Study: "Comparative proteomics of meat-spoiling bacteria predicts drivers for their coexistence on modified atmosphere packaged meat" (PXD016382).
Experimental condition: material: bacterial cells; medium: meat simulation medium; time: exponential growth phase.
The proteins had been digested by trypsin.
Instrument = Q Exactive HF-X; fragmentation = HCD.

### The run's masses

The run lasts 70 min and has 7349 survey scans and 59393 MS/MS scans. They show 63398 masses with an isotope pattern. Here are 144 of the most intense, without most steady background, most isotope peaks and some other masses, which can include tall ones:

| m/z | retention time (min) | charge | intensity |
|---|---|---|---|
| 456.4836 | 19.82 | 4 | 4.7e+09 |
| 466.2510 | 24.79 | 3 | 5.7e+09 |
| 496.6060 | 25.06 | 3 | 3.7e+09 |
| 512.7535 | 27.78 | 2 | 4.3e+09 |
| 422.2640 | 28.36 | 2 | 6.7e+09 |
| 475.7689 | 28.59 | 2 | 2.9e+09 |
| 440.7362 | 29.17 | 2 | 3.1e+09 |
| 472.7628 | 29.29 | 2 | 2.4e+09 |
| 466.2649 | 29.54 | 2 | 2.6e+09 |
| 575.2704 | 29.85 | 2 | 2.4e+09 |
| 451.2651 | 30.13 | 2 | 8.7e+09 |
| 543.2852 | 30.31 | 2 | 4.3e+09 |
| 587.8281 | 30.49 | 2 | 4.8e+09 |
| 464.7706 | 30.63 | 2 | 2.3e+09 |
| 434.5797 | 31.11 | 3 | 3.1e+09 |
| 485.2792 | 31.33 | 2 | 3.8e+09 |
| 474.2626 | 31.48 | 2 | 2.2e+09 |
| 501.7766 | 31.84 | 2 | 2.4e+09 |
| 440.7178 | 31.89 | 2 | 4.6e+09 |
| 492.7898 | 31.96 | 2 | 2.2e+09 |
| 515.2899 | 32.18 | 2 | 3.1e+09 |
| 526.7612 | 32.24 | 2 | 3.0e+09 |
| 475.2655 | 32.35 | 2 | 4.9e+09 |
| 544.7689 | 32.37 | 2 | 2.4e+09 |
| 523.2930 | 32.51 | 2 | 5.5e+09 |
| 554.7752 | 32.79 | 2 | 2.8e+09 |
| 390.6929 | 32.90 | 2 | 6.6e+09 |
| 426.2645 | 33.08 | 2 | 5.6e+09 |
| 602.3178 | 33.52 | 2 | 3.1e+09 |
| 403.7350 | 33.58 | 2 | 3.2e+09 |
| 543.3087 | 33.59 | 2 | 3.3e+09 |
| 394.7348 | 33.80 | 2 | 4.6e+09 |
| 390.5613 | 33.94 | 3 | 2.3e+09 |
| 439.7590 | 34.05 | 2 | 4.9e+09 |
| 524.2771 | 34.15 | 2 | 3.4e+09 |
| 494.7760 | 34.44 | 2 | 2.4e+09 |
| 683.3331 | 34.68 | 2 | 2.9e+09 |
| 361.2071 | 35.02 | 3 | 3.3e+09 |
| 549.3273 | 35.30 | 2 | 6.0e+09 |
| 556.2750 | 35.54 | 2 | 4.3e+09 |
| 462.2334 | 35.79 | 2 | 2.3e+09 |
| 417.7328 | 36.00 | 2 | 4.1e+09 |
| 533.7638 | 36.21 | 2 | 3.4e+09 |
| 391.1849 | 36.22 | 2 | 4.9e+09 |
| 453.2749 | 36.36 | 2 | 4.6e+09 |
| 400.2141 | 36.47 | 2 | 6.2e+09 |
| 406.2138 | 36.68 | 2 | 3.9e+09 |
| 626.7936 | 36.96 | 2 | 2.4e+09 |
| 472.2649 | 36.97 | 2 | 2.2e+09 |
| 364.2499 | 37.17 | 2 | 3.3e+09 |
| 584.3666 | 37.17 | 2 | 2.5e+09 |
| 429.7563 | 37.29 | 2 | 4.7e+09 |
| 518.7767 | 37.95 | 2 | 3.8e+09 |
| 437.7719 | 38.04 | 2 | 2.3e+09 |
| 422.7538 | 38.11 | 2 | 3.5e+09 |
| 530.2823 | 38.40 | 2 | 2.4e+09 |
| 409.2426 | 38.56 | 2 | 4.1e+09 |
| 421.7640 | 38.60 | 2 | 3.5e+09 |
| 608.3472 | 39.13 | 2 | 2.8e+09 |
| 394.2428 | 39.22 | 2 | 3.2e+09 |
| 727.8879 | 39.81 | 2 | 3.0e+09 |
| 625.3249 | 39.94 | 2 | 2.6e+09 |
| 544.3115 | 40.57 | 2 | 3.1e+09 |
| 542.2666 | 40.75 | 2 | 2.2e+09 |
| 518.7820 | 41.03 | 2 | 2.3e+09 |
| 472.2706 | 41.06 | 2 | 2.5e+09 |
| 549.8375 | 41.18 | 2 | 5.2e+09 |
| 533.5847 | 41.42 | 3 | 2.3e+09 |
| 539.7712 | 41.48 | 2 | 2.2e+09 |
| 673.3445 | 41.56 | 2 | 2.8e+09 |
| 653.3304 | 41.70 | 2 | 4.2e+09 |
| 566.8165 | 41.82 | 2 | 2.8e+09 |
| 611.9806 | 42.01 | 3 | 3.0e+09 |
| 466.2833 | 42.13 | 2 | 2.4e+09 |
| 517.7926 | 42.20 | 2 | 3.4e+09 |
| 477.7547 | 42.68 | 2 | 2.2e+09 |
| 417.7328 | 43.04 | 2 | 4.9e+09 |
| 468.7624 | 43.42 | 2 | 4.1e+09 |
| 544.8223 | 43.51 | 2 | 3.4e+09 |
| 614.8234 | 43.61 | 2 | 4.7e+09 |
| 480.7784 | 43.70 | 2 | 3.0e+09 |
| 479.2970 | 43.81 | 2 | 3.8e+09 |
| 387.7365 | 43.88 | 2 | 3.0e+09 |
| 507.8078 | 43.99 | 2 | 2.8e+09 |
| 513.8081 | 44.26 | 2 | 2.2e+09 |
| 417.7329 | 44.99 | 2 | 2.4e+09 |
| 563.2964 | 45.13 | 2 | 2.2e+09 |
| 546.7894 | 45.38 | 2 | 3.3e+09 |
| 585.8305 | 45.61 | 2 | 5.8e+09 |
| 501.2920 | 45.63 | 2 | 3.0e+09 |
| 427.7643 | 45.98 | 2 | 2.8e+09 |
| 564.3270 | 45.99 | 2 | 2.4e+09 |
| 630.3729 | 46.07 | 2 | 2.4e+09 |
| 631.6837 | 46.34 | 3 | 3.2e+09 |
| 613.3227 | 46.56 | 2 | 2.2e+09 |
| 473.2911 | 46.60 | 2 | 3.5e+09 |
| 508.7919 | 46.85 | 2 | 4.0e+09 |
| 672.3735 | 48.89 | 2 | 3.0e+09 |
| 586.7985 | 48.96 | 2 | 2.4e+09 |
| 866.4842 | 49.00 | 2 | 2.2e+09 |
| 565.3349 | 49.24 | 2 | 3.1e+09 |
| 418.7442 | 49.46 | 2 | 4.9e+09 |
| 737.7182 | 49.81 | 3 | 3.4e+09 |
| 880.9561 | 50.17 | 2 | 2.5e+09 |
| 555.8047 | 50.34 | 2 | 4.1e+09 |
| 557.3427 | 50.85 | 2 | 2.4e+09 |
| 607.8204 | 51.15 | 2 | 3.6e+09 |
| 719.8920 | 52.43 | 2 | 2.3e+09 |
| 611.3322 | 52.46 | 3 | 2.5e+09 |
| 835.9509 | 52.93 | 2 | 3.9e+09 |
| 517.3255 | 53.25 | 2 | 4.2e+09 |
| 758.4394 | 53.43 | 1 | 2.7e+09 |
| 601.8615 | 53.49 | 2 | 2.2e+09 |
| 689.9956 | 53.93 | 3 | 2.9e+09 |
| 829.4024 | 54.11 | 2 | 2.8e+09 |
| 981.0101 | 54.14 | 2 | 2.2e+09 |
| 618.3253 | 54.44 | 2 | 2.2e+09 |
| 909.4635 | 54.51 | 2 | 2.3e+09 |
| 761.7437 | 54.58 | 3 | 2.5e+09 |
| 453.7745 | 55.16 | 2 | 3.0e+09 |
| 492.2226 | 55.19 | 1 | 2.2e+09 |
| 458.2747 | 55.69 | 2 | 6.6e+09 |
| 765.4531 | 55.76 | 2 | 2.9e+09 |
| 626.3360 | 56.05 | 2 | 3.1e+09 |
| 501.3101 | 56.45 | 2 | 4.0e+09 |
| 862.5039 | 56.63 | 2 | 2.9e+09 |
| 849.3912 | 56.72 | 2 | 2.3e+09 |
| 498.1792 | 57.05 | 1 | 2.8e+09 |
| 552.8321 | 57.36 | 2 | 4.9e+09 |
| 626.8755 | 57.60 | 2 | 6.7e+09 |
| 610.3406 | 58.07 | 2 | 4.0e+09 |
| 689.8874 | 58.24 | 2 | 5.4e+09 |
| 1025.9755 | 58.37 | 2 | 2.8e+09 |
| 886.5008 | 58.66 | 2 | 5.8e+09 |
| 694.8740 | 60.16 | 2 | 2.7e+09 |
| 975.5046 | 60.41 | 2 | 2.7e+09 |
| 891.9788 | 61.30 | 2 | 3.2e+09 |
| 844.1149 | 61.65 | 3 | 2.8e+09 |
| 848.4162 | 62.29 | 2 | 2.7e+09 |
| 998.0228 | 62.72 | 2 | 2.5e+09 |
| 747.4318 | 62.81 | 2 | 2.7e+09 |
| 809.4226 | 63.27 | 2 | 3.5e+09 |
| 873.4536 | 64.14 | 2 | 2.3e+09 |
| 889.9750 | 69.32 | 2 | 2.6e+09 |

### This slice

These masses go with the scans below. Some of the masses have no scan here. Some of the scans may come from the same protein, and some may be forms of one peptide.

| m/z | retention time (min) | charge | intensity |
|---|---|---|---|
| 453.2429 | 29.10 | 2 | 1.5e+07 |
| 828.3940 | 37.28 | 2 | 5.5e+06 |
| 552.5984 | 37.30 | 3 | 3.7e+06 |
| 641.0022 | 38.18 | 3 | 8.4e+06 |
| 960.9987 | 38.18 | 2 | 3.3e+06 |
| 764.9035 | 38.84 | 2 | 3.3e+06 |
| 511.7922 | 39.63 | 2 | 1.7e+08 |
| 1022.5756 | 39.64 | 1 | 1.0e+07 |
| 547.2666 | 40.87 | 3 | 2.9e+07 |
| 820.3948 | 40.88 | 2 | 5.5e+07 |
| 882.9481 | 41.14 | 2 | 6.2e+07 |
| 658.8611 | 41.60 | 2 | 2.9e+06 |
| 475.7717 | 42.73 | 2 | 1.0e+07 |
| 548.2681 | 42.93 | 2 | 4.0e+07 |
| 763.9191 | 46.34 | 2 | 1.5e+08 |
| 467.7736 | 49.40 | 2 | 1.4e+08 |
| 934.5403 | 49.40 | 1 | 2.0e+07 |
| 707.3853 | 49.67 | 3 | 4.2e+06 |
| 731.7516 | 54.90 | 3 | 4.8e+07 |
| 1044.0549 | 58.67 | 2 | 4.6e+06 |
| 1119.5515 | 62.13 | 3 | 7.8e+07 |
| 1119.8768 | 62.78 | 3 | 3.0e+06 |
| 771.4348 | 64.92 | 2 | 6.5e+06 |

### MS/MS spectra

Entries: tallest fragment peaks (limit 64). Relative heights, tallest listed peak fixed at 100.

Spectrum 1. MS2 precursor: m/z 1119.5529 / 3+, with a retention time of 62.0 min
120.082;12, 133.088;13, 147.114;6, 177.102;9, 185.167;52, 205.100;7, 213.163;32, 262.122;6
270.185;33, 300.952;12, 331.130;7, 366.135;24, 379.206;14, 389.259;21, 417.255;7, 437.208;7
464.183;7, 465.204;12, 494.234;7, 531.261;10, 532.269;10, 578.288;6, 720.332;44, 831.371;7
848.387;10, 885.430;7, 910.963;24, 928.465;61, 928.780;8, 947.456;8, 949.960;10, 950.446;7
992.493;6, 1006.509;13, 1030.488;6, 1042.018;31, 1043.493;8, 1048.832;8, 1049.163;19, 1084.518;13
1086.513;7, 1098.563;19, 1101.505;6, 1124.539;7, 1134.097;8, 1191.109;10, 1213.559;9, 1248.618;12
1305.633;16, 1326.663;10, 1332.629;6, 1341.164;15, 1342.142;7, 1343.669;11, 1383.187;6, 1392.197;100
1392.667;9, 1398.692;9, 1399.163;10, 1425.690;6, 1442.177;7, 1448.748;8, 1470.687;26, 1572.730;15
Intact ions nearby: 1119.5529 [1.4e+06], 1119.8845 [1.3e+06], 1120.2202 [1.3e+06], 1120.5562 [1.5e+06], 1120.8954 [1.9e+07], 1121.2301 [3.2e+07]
Proposed peptide: VIGFGSDANDNAIALESENILEHVQPEDMTK
Assignment confidence: near certain, 99%
From: ATP-dependent Clp protease ATP-binding subunit ClpX (clpX, A0A9Q3SZG9)
Assigned peaks:
| m/z | ion |
|---|---|
| 120.082 | Imm-F |
| 147.114 | y1+ |
| 185.167 | a2+ |
| 205.100 | int. GF |
| 213.163 | b2+ |
| 262.122 | int. GFG |
| 270.185 | b3+ |
| 331.130 | int. SEN |
| 379.206 | y3+ |
| 389.259 | a4+ |
| 417.255 | b4+ |
| 494.234 | y4+ |
| 720.332 | y6+ |
| 831.371 | y7-NH3+ |
| 848.387 | y7+ |
| 885.430 | y15++ |
| 947.456 | y8+ |
| 949.960 | y16++ |
| 1006.509 | y17++ |
| 1042.018 | y18++ |
| 1048.832 | y29+++ |
| 1049.163 | y29+++ isotope |
| 1084.518 | y9+ |
| 1098.563 | y19++ |
| 1134.097 | y20++ |
| 1191.109 | y21++ |
| 1213.559 | y10+ |
| 1248.618 | y22++ |
| 1305.633 | y23++ |
| 1326.663 | y11+ |
| 1332.629 | y24-NH3++ |
| 1341.164 | y24++ |
| 1398.692 | y25++ |
| 1442.177 | y26++ |
| 1470.687 | y27++ |
| 1572.730 | y29++ |

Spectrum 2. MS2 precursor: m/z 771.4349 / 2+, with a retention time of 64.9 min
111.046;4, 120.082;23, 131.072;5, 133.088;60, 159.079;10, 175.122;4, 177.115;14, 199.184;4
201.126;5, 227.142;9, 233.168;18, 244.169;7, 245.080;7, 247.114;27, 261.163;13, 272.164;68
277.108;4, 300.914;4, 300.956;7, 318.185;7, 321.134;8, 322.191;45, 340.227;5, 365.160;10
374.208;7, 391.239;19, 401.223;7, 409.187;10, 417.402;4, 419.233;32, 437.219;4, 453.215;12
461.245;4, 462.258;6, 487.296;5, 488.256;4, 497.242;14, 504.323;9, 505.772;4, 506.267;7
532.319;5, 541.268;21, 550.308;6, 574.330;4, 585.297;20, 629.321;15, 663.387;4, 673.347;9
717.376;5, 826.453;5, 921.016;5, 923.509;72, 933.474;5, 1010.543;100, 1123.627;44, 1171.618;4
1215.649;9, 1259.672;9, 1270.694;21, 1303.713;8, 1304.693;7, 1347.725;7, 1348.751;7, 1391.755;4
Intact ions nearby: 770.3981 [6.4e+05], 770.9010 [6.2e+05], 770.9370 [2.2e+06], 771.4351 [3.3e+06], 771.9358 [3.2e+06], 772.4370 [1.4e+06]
Proposed peptide: TGLFISPYIIDFR
Assignment confidence: near certain, 99%
From: Bifunctional folylpolyglutamate synthase/dihydrofolate synthase (C122C_0962, A0A9Q3SZ02)
Assigned peaks:
| m/z | ion |
|---|---|
| 120.082 | Imm-F |
| 159.079 | b2+ |
| 175.122 | y1+ |
| 201.126 | int. IS |
| 233.168 | int. LF-CO |
| 244.169 | a3+ |
| 261.163 | int. LF |
| 272.164 | b3+ |
| 318.185 | int. GLF |
| 322.191 | y2+ |
| 374.208 | int. PYI |
| 391.239 | a4+ |
| 401.223 | b4-H2O+ |
| 419.233 | b4+ |
| 437.219 | y3+ |
| 461.245 | int. ISPY |
| 462.258 | y7++ |
| 487.296 | int. PYII |
| 504.323 | a5+ |
| 505.772 | y8++ |
| 532.319 | b5+ |
| 550.308 | y4+ |
| 663.387 | y5+ |
| 826.453 | y6+ |
| 923.509 | y7+ |
| 1010.543 | y8+ |
| 1123.627 | y9+ |
| 1270.694 | y10+ |

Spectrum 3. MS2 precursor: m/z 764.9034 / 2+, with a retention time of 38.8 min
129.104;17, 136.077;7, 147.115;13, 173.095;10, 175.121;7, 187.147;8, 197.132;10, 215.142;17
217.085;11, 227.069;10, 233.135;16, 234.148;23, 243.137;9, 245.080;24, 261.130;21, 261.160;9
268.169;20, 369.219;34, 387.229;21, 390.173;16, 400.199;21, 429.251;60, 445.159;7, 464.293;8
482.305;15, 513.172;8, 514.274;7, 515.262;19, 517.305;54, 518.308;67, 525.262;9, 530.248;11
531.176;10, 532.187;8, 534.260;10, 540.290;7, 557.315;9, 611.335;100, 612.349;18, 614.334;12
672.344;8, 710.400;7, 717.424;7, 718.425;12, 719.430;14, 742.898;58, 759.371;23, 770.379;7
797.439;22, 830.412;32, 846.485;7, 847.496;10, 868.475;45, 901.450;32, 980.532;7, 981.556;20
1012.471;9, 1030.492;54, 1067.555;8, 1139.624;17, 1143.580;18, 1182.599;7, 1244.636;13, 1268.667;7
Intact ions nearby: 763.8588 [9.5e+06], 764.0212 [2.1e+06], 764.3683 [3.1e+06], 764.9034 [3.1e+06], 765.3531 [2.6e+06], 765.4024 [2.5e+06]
Proposed peptide: M(+15.99)LEGTIASVPPQGGR
Assignment confidence: near certain, 99%
From: ATP-dependent Clp protease ATP-binding subunit ClpX (clpX, A0A9Q3SZG9)
Assigned peaks:
| m/z | ion |
|---|---|
| 175.121 | y1+ |
| 197.132 | b2-CH4SO+ |
| 233.135 | a2+ |
| 261.130 | b2+ |
| 390.173 | b3+ |
| 400.199 | y4-NH3+ |
| 514.274 | y5+ |
| 611.335 | y6+ |
| 710.400 | y7+ |
| 797.439 | y8+ |
| 868.475 | y9+ |
| 981.556 | y10+ |
| 1139.624 | y12+ |
| 1268.667 | y13+ |

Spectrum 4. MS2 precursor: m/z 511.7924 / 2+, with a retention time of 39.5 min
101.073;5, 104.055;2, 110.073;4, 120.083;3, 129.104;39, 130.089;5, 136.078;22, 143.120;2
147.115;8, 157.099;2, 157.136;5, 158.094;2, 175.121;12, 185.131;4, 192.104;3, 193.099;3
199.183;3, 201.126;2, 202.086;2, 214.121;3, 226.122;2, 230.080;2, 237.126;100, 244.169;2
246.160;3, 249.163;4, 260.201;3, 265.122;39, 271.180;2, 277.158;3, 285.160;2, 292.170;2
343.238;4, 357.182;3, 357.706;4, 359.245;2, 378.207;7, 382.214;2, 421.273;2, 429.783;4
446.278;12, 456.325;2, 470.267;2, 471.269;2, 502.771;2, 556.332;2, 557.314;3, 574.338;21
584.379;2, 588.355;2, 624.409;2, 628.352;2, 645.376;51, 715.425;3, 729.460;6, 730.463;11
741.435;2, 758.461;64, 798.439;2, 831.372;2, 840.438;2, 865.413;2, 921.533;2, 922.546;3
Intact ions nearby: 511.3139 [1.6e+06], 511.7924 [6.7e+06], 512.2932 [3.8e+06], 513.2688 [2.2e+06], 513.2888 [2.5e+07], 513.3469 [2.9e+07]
Proposed peptide: TYLAQSLAR
Assignment confidence: near certain, 99%
From: ATP-dependent Clp protease ATP-binding subunit ClpX (clpX, A0A9Q3SZG9)
Assigned peaks:
| m/z | ion |
|---|---|
| 101.073 | Imm-Q |
| 136.078 | Imm-Y |
| 157.136 | int. LA-CO |
| 158.094 | y1-NH3+ |
| 175.121 | y1+ |
| 185.131 | int. LA |
| 201.126 | int. SL |
| 237.126 | a2+ |
| 246.160 | y2+ |
| 249.163 | int. YL-CO |
| 265.122 | b2+ |
| 277.158 | int. YL |
| 359.245 | y3+ |
| 378.207 | b3+ |
| 446.278 | y4+ |
| 556.332 | y5-H2O+ |
| 557.314 | y5-NH3+ |
| 574.338 | y5+ |
| 628.352 | y6-NH3+ |
| 645.376 | y6+ |
| 741.435 | y7-NH3+ |
| 758.461 | y7+ |
| 921.533 | y8+ |

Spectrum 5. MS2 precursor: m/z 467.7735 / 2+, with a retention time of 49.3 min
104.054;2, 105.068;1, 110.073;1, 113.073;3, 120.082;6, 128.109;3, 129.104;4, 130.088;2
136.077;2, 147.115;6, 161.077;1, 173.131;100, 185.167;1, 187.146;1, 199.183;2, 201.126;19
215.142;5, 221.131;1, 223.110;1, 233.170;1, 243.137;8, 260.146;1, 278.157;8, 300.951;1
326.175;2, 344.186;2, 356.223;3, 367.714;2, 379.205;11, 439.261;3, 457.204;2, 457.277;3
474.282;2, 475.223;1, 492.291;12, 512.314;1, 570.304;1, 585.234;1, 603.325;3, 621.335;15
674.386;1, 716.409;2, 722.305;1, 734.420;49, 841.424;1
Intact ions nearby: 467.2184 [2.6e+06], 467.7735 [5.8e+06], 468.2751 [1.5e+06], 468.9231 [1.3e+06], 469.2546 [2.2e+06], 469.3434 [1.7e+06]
Proposed peptide: SIIELTMK
Assignment confidence: near certain, 99%
From: ATP-dependent Clp protease ATP-binding subunit ClpX (clpX, A0A9Q3SZG9)
Assigned peaks:
| m/z | ion |
|---|---|
| 104.054 | Imm-M |
| 129.104 | y1-H2O+ |
| 130.088 | y1-NH3+ |
| 147.115 | y1+ |
| 173.131 | a2+ |
| 187.146 | int. LT-CO |
| 201.126 | b2+ |
| 215.142 | int. LT |
| 243.137 | int. IE |
| 260.146 | y2-H2O+ |
| 278.157 | y2+ |
| 326.175 | int. ELT-H2O |
| 344.186 | int. ELT |
| 356.223 | int. IIE |
| 367.714 | y6++ |
| 379.205 | y3+ |
| 474.282 | y4-H2O+ |
| 492.291 | y4+ |
| 603.325 | y5-H2O+ |
| 621.335 | y5+ |
| 716.409 | y6-H2O+ |
| 734.420 | y6+ |

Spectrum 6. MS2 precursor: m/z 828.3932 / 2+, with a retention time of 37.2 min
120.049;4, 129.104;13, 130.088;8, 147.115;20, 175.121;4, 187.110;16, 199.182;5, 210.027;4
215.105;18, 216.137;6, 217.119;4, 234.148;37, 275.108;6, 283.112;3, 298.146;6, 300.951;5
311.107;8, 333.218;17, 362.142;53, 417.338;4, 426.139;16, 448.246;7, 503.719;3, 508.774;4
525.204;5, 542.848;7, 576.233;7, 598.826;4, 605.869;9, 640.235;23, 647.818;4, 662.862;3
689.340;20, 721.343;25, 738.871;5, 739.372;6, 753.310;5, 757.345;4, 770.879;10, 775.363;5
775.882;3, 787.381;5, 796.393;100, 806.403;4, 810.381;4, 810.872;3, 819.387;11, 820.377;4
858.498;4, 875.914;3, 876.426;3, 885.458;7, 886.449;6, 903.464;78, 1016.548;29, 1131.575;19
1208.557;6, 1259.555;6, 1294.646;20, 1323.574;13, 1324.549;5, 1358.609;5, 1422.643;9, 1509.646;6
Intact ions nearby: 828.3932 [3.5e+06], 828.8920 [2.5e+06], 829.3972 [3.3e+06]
Proposed peptide: DVM(+15.99)YDIPSRDDVSK
Assignment confidence: near certain, 99%
From: ATP-dependent Clp protease ATP-binding subunit ClpX (clpX, A0A9Q3SZG9)
Assigned peaks:
| m/z | ion |
|---|---|
| 129.104 | y1-H2O+ |
| 130.088 | y1-NH3+ |
| 147.115 | y1+ |
| 187.110 | a2+ |
| 215.105 | b2+ |
| 216.137 | y2-H2O+ |
| 217.119 | y2-NH3+ |
| 234.148 | y2+ |
| 283.112 | int. M(+15.99)Y-CO |
| 298.146 | b3-CH4SO+ |
| 311.107 | int. M(+15.99)Y |
| 333.218 | y3+ |
| 362.142 | b3+ |
| 426.139 | int. M(+15.99)YD |
| 448.246 | y4+ |
| 508.774 | y9++ |
| 525.204 | b4+ |
| 576.233 | b5-CH4SO+ |
| 640.235 | b5+ |
| 647.818 | y11++ |
| 689.340 | y12-CH4SO++ |
| 721.343 | y12++ |
| 753.310 | b6+ |
| 770.879 | y13++ |
| 796.393 | p-CH4SO++ |
| 806.403 | y7+ |
| 819.387 | p-H2O++ |
| 885.458 | y8-H2O+ |
| 886.449 | y8-NH3+ |
| 903.464 | y8+ |
| 1016.548 | y9+ |
| 1131.575 | y10+ |
| 1294.646 | y11+ |
| 1323.574 | b11+ |
| 1422.643 | b12+ |

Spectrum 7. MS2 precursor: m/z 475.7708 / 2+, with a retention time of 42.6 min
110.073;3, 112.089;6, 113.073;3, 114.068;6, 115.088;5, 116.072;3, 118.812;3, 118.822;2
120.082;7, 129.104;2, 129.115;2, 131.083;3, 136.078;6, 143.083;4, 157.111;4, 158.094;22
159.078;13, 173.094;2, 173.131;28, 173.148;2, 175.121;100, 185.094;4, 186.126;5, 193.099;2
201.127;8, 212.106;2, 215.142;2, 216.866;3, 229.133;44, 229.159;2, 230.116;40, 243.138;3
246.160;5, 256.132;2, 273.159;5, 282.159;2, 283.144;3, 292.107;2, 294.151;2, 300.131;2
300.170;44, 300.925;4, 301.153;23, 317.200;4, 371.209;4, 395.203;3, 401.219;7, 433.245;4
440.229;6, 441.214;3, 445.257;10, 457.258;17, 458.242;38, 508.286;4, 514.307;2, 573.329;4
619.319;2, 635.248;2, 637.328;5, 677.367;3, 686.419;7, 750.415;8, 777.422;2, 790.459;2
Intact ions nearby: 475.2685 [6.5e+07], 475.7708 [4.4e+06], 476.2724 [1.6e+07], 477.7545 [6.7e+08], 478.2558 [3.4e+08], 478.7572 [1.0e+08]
Against scan 5, this peptide measures about 15.99 Da heavier. The peaks in common include scan 5's b2+. Moved by the same mass: that scan's y2+ to 294.151, y3+ to 395.203, y4+ to 508.286, y5+ to 637.328, y6+ to 750.415.
Proposed peptide: SIIELTM(+15.99)K
Assignment confidence: very likely, 90%
From: ATP-dependent Clp protease ATP-binding subunit ClpX (clpX, A0A9Q3SZG9)
Assigned peaks:
| m/z | ion |
|---|---|
| 129.104 | y1-H2O+ |
| 173.131 | a2+ |
| 201.127 | b2+ |
| 294.151 | y2+ |
| 395.203 | y3+ |
| 508.286 | y4+ |
| 573.329 | y5-CH4SO+ |
| 619.319 | y5-H2O+ |
| 637.328 | y5+ |
| 686.419 | y6-CH4SO+ |
| 750.415 | y6+ |

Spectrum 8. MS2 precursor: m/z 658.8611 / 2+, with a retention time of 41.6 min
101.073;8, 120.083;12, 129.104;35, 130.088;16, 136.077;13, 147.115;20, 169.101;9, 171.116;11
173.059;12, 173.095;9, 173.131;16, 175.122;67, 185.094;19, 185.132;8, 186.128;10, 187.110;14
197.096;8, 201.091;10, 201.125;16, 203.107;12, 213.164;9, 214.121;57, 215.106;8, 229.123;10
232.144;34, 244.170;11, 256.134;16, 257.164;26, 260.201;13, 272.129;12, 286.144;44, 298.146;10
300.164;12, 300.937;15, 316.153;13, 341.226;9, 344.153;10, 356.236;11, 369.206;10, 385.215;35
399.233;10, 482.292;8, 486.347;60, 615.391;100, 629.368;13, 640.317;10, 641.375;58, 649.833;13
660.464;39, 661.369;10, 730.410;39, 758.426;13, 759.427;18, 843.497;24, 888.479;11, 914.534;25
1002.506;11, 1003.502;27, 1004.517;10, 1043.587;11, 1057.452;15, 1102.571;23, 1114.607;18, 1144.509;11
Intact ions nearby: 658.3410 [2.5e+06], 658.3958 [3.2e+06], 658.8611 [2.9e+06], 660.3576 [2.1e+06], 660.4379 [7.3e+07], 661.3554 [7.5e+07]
Proposed peptide: TTAEAITFIHGR
Assignment confidence: near certain, 99%
From: Bifunctional folylpolyglutamate synthase/dihydrofolate synthase (C122C_0962, A0A9Q3SZ02)
Assigned peaks:
| m/z | ion |
|---|---|
| 120.083 | Imm-F |
| 175.122 | y1+ |
| 185.094 | b2-H2O+ |
| 203.107 | b2+ |
| 232.144 | y2+ |
| 256.134 | b3-H2O+ |
| 272.129 | int. AEA |
| 369.206 | y3+ |
| 385.215 | int. AEAI |
| 482.292 | y4+ |
| 629.368 | y5+ |
| 730.410 | y6+ |
| 843.497 | y7+ |
| 914.534 | y8+ |
| 1043.587 | y9+ |
| 1114.607 | y10+ |

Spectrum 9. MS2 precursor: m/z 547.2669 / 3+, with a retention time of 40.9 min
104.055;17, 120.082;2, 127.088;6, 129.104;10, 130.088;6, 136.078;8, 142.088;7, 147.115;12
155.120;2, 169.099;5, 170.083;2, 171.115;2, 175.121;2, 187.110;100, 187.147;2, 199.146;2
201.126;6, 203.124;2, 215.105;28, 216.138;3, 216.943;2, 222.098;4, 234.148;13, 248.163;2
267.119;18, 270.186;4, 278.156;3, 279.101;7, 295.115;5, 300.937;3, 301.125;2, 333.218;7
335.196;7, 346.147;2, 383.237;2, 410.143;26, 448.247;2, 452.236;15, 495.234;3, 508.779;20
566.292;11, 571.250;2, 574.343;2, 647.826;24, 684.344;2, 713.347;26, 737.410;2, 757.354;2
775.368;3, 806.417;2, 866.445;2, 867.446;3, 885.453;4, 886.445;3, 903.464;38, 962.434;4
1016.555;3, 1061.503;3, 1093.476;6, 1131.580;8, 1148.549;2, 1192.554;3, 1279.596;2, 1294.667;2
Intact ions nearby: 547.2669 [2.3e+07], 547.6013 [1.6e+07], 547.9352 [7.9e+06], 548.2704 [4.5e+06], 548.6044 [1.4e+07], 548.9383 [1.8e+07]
Against scan 6, the neutral mass is about 15.99 Da lighter. Shared peaks include scan 6's y3+, y4+, y7+, y8+, y9+, y9++, y10+ and y11++. Shifted by that mass, divided by the ion's charge: that scan's b3+ to 346.147, y12++ to 713.347.
Proposed peptide: DVMYDIPSRDDVSK
Assignment confidence: near certain, 99%
From: ATP-dependent Clp protease ATP-binding subunit ClpX (clpX, A0A9Q3SZG9)
Assigned peaks:
| m/z | ion |
|---|---|
| 104.055 | Imm-M |
| 129.104 | y1-H2O+ |
| 130.088 | y1-NH3+ |
| 136.078 | Imm-Y |
| 147.115 | y1+ |
| 187.110 | a2+ |
| 215.105 | b2+ |
| 216.138 | y2-H2O+ |
| 234.148 | y2+ |
| 267.119 | int. MY-CO |
| 279.101 | int. YD |
| 295.115 | int. MY |
| 333.218 | y3+ |
| 346.147 | b3+ |
| 410.143 | int. MYD |
| 448.247 | y4+ |
| 452.236 | y8++ |
| 508.779 | y9++ |
| 566.292 | y10++ |
| 571.250 | int. PSRDD |
| 647.826 | y11++ |
| 713.347 | y12++ |
| 806.417 | y7+ |
| 885.453 | y8-H2O+ |
| 886.445 | y8-NH3+ |
| 903.464 | y8+ |
| 1016.555 | y9+ |
| 1131.580 | y10+ |
| 1192.554 | b10+ |

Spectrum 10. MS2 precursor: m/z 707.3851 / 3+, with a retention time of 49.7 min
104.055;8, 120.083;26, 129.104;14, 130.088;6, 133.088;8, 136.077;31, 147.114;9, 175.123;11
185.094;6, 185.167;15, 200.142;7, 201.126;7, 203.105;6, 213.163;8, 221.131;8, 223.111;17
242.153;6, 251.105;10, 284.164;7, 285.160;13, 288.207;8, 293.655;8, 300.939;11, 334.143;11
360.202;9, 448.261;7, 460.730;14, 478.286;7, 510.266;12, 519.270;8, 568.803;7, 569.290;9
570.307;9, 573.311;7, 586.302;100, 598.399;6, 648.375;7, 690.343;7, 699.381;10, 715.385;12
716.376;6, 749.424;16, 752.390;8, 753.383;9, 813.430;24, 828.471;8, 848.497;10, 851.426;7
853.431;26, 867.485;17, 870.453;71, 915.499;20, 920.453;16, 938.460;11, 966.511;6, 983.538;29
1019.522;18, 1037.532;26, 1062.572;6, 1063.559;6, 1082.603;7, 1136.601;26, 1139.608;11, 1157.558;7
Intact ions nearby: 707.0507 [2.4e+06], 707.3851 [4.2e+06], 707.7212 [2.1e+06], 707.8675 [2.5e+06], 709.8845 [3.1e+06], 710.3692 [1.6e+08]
Proposed peptide: AGIIHNNMSVVIGNLPENAR isolated at M+1
Assignment confidence: near certain, 99%
From: Bifunctional folylpolyglutamate synthase/dihydrofolate synthase (C122C_0962, A0A9Q3SZ02)
Assigned peaks:
| m/z | ion |
|---|---|
| 104.055 | Imm-M |
| 175.123 | y1+ |
| 185.167 | int. VI-CO |
| 213.163 | int. VI |
| 242.153 | b3+ |
| 285.160 | int. IGN |
| 293.655 | y5++ |
| 360.202 | y3+ |
| 460.730 | b9-H2O++ |
| 478.286 | int. IIHN |
| 510.266 | b10-H2O++ |
| 519.270 | b10++ |
| 568.803 | b11++ |
| 586.302 | y5+ |
| 699.381 | y6+ |
| 813.430 | y7+ |
| 851.426 | b8+ |
| 853.431 | y8-NH3+ |
| 870.453 | y8+ |
| 920.453 | b9-H2O+ |
| 938.460 | b9+ |
| 966.511 | y9-NH3+ |
| 983.538 | y9+ |
| 1019.522 | b10-H2O+ |
| 1037.532 | b10+ |
| 1082.603 | y10+ |
| 1136.601 | b11+ |

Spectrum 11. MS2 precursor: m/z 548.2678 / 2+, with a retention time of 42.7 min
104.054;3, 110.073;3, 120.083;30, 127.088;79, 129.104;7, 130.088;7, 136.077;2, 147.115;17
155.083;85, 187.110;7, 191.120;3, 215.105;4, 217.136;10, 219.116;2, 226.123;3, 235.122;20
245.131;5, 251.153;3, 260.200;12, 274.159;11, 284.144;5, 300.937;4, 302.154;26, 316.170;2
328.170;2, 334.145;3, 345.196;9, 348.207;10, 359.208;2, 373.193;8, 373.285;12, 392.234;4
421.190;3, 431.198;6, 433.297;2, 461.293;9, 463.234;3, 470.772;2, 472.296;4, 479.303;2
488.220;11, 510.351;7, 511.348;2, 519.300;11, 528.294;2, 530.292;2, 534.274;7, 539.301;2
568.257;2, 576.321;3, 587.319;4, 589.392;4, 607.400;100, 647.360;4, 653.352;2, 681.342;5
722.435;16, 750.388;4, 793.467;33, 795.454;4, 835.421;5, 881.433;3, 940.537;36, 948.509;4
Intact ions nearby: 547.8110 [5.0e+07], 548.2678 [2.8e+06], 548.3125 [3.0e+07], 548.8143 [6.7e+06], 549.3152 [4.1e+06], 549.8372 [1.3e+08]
Against scan 9, this peptide measures about 544.26 Da lighter. Shared peaks include scan 9's b2+. Shifted by that mass: scan 9's y8+ to 359.208 (y3+ here), y9+ to 472.296 (y4+ here), y10+ to 587.319 (y5+ here).
Proposed peptide: DVMYDIPSR
Assignment confidence: very likely, 90%
From: ATP-dependent Clp protease ATP-binding subunit ClpX (clpX, A0A9Q3SZG9)
Assigned peaks:
| m/z | ion |
|---|---|
| 104.054 | Imm-M |
| 136.077 | Imm-Y |
| 187.110 | a2+ |
| 215.105 | b2+ |
| 245.131 | y2-NH3+ |
| 359.208 | y3+ |
| 472.296 | y4+ |
| 587.319 | y5+ |
| 750.388 | y6+ |
| 881.433 | y7+ |
Further peaks fit a co-eluting peptide: GPFADPHLLK/2 at m/z 547.81, with y1+ 147.115, b2+ 155.083, y2+ 260.200, b3+ 302.154, b4+ 373.193, y3+ 373.285, b5+ 488.220, y5+ 607.400, y7+ 793.467, b8+ 835.421, y8+ 940.537, b9+ 948.509

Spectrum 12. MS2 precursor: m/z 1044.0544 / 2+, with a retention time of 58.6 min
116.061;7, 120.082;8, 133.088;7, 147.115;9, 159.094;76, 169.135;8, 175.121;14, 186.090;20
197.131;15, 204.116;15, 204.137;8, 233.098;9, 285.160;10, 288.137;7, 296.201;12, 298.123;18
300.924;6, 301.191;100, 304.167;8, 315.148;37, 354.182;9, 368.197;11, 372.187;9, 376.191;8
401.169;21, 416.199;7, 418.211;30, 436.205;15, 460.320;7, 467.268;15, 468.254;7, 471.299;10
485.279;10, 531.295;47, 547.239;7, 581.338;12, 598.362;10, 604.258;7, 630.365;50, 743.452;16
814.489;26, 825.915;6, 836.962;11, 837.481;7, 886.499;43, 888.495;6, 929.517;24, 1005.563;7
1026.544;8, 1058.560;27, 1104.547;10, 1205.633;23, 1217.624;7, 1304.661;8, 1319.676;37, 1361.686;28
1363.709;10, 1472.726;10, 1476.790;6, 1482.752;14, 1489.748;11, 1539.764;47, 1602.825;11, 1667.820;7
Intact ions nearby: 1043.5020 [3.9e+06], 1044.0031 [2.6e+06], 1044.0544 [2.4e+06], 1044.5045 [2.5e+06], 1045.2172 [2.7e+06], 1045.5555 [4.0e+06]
Proposed peptide: ANVSLLQGSLNDFEQGLPGK
Assignment confidence: near certain, 99%
From: Bifunctional folylpolyglutamate synthase/dihydrofolate synthase (C122C_0962, A0A9Q3SZ02)
Assigned peaks:
| m/z | ion |
|---|---|
| 120.082 | Imm-F |
| 147.115 | y1+ |
| 186.090 | b2+ |
| 204.137 | y2+ |
| 285.160 | b3+ |
| 301.191 | y3+ |
| 354.182 | b4-H2O+ |
| 372.187 | b4+ |
| 467.268 | b5-H2O+ |
| 468.254 | b5-NH3+ |
| 471.299 | y5+ |
| 485.279 | b5+ |
| 581.338 | b6-NH3+ |
| 598.362 | b6+ |
| 1104.547 | y10+ |
| 1217.624 | y11+ |
| 1304.661 | y12+ |
| 1361.686 | y13+ |
| 1472.726 | y14-NH3+ |
| 1489.748 | y14+ |
| 1602.825 | y15+ |

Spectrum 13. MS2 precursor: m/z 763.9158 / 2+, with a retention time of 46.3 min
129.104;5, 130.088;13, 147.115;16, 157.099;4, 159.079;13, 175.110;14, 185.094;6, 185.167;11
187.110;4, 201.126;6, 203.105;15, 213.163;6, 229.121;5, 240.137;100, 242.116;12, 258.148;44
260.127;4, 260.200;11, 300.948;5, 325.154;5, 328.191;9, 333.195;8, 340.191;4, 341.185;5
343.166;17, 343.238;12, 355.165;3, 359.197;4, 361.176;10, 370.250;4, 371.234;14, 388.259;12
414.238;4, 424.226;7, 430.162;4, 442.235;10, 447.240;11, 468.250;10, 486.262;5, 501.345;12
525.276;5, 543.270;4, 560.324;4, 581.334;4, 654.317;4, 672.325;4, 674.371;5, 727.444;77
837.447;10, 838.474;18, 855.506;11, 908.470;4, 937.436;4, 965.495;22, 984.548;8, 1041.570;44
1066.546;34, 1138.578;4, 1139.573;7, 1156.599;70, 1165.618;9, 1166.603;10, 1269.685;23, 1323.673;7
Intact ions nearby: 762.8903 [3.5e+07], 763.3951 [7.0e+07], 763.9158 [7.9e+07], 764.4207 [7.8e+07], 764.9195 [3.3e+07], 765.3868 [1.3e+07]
Proposed peptide: ASVIDGEQPELQLK
Assignment confidence: near certain, 99%
From: ATP-dependent Clp protease ATP-binding subunit ClpX (clpX, A0A9Q3SZG9)
Assigned peaks:
| m/z | ion |
|---|---|
| 129.104 | y1-H2O+ |
| 130.088 | y1-NH3+ |
| 147.115 | y1+ |
| 159.079 | b2+ |
| 185.167 | int. VI-CO |
| 187.110 | int. SV |
| 201.126 | int. ID-CO |
| 213.163 | int. VI |
| 229.121 | int. ID |
| 240.137 | b3-H2O+ |
| 258.148 | b3+ |
| 260.200 | y2+ |
| 328.191 | int. VID |
| 340.191 | int. PEL |
| 343.238 | a4+ |
| 355.165 | int. EQP |
| 370.250 | y3-H2O+ |
| 371.234 | b4+ |
| 388.259 | y3+ |
| 430.162 | int. DGEQ |
| 468.250 | b5-H2O+ |
| 486.262 | b5+ |
| 501.345 | y4+ |
| 525.276 | b6-H2O+ |
| 581.334 | int. PELQL |
| 654.317 | b7-H2O+ |
| 672.325 | b7+ |
| 727.444 | y6+ |
| 838.474 | y7-NH3+ |
| 855.506 | y7+ |
| 984.548 | y8+ |
| 1041.570 | y9+ |
| 1138.578 | y10-H2O+ |
| 1139.573 | b11+ |
| 1156.599 | y10+ |
| 1269.685 | y11+ |
Further peaks fit a co-eluting peptide: TTGTVTGAYNLNWK/2 at m/z 763.39, with b2+ 203.105, b3+ 260.127, y2+ 333.195, b4+ 361.176, y3+ 447.240, y4+ 560.324, y5+ 674.371, y7+ 908.470, y8+ 965.495, y9+ 1066.546, y10+ 1165.618

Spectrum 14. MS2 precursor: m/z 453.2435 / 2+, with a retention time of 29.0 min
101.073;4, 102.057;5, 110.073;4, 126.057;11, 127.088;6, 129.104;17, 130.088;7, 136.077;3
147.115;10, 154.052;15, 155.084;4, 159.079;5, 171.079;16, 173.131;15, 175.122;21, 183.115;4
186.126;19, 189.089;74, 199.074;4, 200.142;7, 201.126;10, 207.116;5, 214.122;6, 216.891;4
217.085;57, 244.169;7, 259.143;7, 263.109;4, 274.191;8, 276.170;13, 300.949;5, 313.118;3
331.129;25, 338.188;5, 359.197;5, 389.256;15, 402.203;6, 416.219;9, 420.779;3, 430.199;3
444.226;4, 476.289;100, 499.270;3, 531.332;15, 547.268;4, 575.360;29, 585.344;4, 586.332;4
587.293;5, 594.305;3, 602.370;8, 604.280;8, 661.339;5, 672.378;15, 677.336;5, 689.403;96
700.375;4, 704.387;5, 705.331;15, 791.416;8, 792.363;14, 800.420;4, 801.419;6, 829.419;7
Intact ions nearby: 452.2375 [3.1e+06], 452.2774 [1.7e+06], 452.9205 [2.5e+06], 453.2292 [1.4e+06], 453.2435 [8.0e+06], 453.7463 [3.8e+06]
Proposed peptide: SENVSITR
Assignment confidence: near certain, 99%
From: ATP-dependent Clp protease ATP-binding subunit ClpX (clpX, A0A9Q3SZG9)
Assigned peaks:
| m/z | ion |
|---|---|
| 102.057 | Imm-E |
| 175.122 | y1+ |
| 186.126 | int. NV-CO |
| 189.089 | a2+ |
| 199.074 | b2-H2O+ |
| 214.122 | int. NV |
| 217.085 | b2+ |
| 259.143 | y2-NH3+ |
| 276.170 | y2+ |
| 313.118 | b3-H2O+ |
| 331.129 | b3+ |
| 389.256 | y3+ |
| 402.203 | a4+ |
| 430.199 | b4+ |
| 476.289 | y4+ |
| 575.360 | y5+ |
| 672.378 | y6-NH3+ |
| 689.403 | y6+ |
| 801.419 | y7-NH3+ |
Further peaks fit a co-eluting peptide: LSTGMGPDK/2 at m/z 453.23, with y1+ 147.115, b2+ 201.126, b4+ 359.197, y4+ 416.219, y6+ 604.280, y7+ 705.331, y8+ 792.363

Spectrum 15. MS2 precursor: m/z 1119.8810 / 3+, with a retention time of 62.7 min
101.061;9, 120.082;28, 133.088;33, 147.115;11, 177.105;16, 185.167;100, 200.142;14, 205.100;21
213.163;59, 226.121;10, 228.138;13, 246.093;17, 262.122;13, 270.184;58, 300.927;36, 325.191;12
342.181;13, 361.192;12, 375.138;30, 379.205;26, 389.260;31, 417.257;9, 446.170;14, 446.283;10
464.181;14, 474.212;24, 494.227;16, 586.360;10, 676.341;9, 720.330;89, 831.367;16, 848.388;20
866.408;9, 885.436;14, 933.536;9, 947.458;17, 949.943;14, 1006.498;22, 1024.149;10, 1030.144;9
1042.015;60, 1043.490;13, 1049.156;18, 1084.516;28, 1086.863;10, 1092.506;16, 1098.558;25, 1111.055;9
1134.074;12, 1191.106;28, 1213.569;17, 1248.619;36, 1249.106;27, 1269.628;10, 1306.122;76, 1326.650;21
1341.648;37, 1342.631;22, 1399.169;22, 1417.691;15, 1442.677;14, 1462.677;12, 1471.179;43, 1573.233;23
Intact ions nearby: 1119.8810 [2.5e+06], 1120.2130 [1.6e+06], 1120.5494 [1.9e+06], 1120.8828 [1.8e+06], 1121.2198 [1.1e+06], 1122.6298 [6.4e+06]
Relative to scan 1, the neutral mass is about 0.98 Da heavier. The peaks in common include that scan's y15++, y16++, y17++, y18++, y19++, y20++, y21++ and y22++. Shifted by that mass, divided by the ion's charge: that scan's y23++ to 1306.122, y24++ to 1341.648, y25++ to 1399.169, y26++ to 1442.677, y27++ to 1471.179.
Proposed peptide: VIGFGSDAN(+0.98)DNAIALESENILEHVQPEDMTK
Assignment confidence: likely, 75%
Other contenders: VIGFGSDANDN(+0.98)AIALESENILEHVQPEDMTK (long shot, 20%)
Too few site-determining ions to place the modification firmly.
From: ATP-dependent Clp protease ATP-binding subunit ClpX (clpX, A0A9Q3SZG9)
Assigned peaks, taking the likeliest candidate:
| m/z | ion |
|---|---|
| 120.082 | Imm-F |
| 147.115 | y1+ |
| 177.105 | int. GF-CO |
| 185.167 | a2+ |
| 200.142 | int. NI-CO |
| 205.100 | int. GF |
| 213.163 | b2+ |
| 226.121 | int. QP |
| 228.138 | int. NI |
| 262.122 | int. GFG |
| 270.184 | b3+ |
| 325.191 | int. VQP |
| 361.192 | y3-H2O+ |
| 379.205 | y3+ |
| 389.260 | a4+ |
| 417.257 | b4+ |
| 494.227 | y4+ |
| 676.341 | b7+ |
| 720.330 | y6+ |
| 831.367 | y7-NH3+ |
| 848.388 | y7+ |
| 885.436 | y15++ |
| 947.458 | y8+ |
| 949.943 | y16++ |
| 1006.498 | y17++ |
| 1030.144 | y28+++ |
| 1042.015 | y18++ |
| 1049.156 | y29+++ |
| 1084.516 | y9+ |
| 1098.558 | y19++ |
| 1134.074 | y20++ |
| 1191.106 | y21++ |
| 1213.569 | y10+ |
| 1248.619 | y22++ |
| 1306.122 | y23++ |
| 1326.650 | y11+ |
| 1341.648 | y24++ |
| 1399.169 | y25++ |
| 1442.677 | y26++ |
| 1462.677 | y27-NH3++ |
| 1471.179 | y27++ |
| 1573.233 | y29++ |

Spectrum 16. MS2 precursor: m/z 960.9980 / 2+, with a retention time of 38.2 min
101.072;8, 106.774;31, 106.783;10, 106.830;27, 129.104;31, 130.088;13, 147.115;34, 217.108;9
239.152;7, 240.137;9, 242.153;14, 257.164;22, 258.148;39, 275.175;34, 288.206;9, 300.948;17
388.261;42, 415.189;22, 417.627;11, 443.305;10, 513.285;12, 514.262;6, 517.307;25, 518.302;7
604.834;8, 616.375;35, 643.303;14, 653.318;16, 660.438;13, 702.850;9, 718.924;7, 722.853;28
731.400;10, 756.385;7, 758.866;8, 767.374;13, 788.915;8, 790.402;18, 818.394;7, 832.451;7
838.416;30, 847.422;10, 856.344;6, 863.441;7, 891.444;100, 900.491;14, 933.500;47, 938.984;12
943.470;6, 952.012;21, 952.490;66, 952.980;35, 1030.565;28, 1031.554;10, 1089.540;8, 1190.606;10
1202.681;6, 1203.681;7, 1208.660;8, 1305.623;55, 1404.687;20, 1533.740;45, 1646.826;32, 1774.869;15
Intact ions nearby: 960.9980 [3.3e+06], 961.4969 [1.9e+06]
Proposed peptide: RINENYTPTTDVELQK
Assignment confidence: near certain, 99%
From: ATP-dependent Clp protease ATP-binding subunit ClpX (clpX, A0A9Q3SZG9)
Assigned peaks:
| m/z | ion |
|---|---|
| 101.072 | Imm-Q |
| 129.104 | y1-H2O+ |
| 130.088 | y1-NH3+ |
| 147.115 | y1+ |
| 242.153 | int. LQ |
| 257.164 | y2-H2O+ |
| 258.148 | y2-NH3+ |
| 275.175 | y2+ |
| 388.261 | y3+ |
| 415.189 | int. PTTD |
| 513.285 | b4+ |
| 517.307 | y4+ |
| 616.375 | y5+ |
| 643.303 | int. PTTDVE |
| 653.318 | b11++ |
| 702.850 | b12++ |
| 731.400 | y6+ |
| 758.866 | b13-NH3++ |
| 767.374 | b13++ |
| 832.451 | y7+ |
| 891.444 | b7+ |
| 933.500 | y8+ |
| 952.490 | p-NH3++ |
| 1030.565 | y9+ |
| 1089.540 | b9+ |
| 1190.606 | b10+ |
| 1305.623 | b11+ |
| 1404.687 | b12+ |
| 1533.740 | b13+ |
| 1646.826 | b14+ |
| 1774.869 | b15+ |

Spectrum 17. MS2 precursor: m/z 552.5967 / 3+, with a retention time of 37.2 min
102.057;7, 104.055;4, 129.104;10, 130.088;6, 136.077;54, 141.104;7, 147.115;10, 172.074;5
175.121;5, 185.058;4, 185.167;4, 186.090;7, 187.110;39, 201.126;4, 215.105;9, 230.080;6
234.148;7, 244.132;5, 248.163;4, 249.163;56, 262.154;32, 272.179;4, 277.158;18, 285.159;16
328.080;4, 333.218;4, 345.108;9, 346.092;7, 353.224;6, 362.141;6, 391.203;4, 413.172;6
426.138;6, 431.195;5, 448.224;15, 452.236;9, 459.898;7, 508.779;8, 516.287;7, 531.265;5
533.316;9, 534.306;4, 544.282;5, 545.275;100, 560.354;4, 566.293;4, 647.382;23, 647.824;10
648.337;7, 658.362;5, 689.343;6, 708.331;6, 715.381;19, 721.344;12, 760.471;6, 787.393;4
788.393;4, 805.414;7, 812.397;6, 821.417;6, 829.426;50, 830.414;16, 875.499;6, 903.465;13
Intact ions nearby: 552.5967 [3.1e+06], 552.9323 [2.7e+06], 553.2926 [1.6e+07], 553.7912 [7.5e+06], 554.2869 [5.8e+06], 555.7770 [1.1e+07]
Same neutral mass as scan 6, in a different charge state and at about the same time. Shared peaks include scan 6's b3+, y1+, y2+, y3+, y8+, y9++, y11++ and y12++.
Proposed peptide: DVM(+15.99)YDIPSRDDVSK
Assignment confidence: near certain, 99%
From: ATP-dependent Clp protease ATP-binding subunit ClpX (clpX, A0A9Q3SZG9)
Assigned peaks:
| m/z | ion |
|---|---|
| 104.055 | Imm-M |
| 129.104 | y1-H2O+ |
| 130.088 | y1-NH3+ |
| 136.077 | Imm-Y |
| 147.115 | y1+ |
| 187.110 | a2+ |
| 215.105 | b2+ |
| 234.148 | y2+ |
| 333.218 | y3+ |
| 362.141 | b3+ |
| 426.138 | int. M(+15.99)YD |
| 452.236 | y8++ |
| 508.779 | y9++ |
| 531.265 | p-CH4SO+++ |
| 566.293 | y10++ |
| 647.824 | y11++ |
| 689.343 | y12-CH4SO++ |
| 721.344 | y12++ |
| 788.393 | y7-H2O+ |
| 903.465 | y8+ |
Further peaks fit a co-eluting peptide: YLNGIPADSR/2 at m/z 553.30, with y1+ 175.121, y2+ 262.154, b2+ 277.158, b3+ 391.203, b4+ 448.224, y5+ 545.275, b6+ 658.362, y7+ 715.381, y8+ 829.426

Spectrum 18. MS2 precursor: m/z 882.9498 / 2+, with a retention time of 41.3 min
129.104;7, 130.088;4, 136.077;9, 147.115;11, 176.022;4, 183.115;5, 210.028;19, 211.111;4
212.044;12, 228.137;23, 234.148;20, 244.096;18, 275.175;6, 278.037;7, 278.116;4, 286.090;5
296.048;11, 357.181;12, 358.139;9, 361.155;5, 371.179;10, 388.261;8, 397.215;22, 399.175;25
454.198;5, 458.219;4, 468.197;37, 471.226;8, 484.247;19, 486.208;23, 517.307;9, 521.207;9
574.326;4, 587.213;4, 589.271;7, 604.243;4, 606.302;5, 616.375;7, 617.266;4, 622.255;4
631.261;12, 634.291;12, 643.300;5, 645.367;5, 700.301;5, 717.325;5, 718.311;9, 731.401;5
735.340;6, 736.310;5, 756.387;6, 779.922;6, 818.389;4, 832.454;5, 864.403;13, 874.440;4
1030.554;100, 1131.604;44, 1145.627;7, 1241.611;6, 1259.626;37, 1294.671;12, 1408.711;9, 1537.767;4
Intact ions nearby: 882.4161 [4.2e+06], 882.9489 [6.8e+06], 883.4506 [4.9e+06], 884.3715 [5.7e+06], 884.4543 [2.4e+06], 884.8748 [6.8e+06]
Compared with scan 16, the neutral mass is about 156.10 Da lighter. The peaks in common include that scan's y1+, y2+, y3+, y4+, y5+, y6+, y7+ and y9+. Shifted by that mass: scan 16's b4+ to 357.181 (b3+ here), b7+ to 735.340 (b6+ here).
Proposed peptide: INENYTPTTDVELQK
Assignment confidence: near certain, 99%
From: ATP-dependent Clp protease ATP-binding subunit ClpX (clpX, A0A9Q3SZG9)
Assigned peaks:
| m/z | ion |
|---|---|
| 129.104 | y1-H2O+ |
| 130.088 | y1-NH3+ |
| 136.077 | Imm-Y |
| 147.115 | y1+ |
| 211.111 | b2-NH3+ |
| 228.137 | b2+ |
| 244.096 | int. NE |
| 275.175 | y2+ |
| 278.116 | int. NY |
| 357.181 | b3+ |
| 358.139 | int. NEN |
| 388.261 | y3+ |
| 454.198 | b4-NH3+ |
| 471.226 | b4+ |
| 517.307 | y4+ |
| 521.207 | int. NENY |
| 616.375 | y5+ |
| 617.266 | b5-NH3+ |
| 634.291 | b5+ |
| 643.300 | int. PTTDVE |
| 717.325 | b6-H2O+ |
| 718.311 | b6-NH3+ |
| 731.401 | y6+ |
| 735.340 | b6+ |
| 832.454 | y7+ |
| 874.440 | p-NH3++ |
| 1030.554 | y9+ |
| 1131.604 | y10+ |
| 1294.671 | y11+ |
| 1408.711 | y12+ |
| 1537.767 | y13+ |

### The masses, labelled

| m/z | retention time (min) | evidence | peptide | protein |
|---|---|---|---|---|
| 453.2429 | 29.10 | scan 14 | SENVSITR | clpX |
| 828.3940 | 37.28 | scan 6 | DVM(+15.99)YDIPSRDDVSK | clpX |
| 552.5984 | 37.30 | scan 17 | DVM(+15.99)YDIPSRDDVSK | clpX |
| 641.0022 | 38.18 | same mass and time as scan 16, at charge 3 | RINENYTPTTDVELQK | clpX |
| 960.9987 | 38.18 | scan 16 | RINENYTPTTDVELQK | clpX |
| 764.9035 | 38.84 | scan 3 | M(+15.99)LEGTIASVPPQGGR | clpX |
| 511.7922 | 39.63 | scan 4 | TYLAQSLAR | clpX |
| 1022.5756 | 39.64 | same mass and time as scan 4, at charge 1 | TYLAQSLAR | clpX |
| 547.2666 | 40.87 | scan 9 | DVMYDIPSRDDVSK | clpX |
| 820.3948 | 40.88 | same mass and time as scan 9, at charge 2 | DVMYDIPSRDDVSK | clpX |
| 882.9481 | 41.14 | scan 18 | INENYTPTTDVELQK | clpX |
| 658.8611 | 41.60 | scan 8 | TTAEAITFIHGR | Bifunctional folylpolyglutamate synthase/dihydrofolate synthase (A0A9Q3SZ02) |
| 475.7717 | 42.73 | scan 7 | SIIELTM(+15.99)K | clpX |
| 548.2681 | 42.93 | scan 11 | DVMYDIPSR | clpX |
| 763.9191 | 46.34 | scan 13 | ASVIDGEQPELQLK | clpX |
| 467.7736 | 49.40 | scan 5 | SIIELTMK | clpX |
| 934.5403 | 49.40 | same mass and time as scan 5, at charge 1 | SIIELTMK | clpX |
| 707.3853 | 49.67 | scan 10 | AGIIHNNMSVVIGNLPENAR isolated at M+1 | Bifunctional folylpolyglutamate synthase/dihydrofolate synthase (A0A9Q3SZ02) |
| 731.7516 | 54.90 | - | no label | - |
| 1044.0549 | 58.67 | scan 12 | ANVSLLQGSLNDFEQGLPGK | Bifunctional folylpolyglutamate synthase/dihydrofolate synthase (A0A9Q3SZ02) |
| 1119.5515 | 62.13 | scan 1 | VIGFGSDANDNAIALESENILEHVQPEDMTK | clpX |
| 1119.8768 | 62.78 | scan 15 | VIGFGSDAN(+0.98)DNAIALESENILEHVQPEDMTK (site uncertain) | clpX |
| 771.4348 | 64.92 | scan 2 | TGLFISPYIIDFR | Bifunctional folylpolyglutamate synthase/dihydrofolate synthase (A0A9Q3SZ02) |

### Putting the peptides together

- Scans 1, 3, 4, 5, 6, 7, 9, 11, 13, 14, 15, 16, 17 and 18: 10 peptides of ATP-dependent Clp protease ATP-binding subunit ClpX (clpX, A0A9Q3SZG9). These scans cover residues 99-114, 128-136, 195-202, 216-230, 268-298, 375-396 and 402-415 of its 418 residues.
- Scans 2, 8, 10 and 12: 4 peptides of Bifunctional folylpolyglutamate synthase/dihydrofolate synthase (C122C_0962, A0A9Q3SZ02). These scans cover residues 3-14, 70-82, 189-208 and 215-234 of its 396 residues.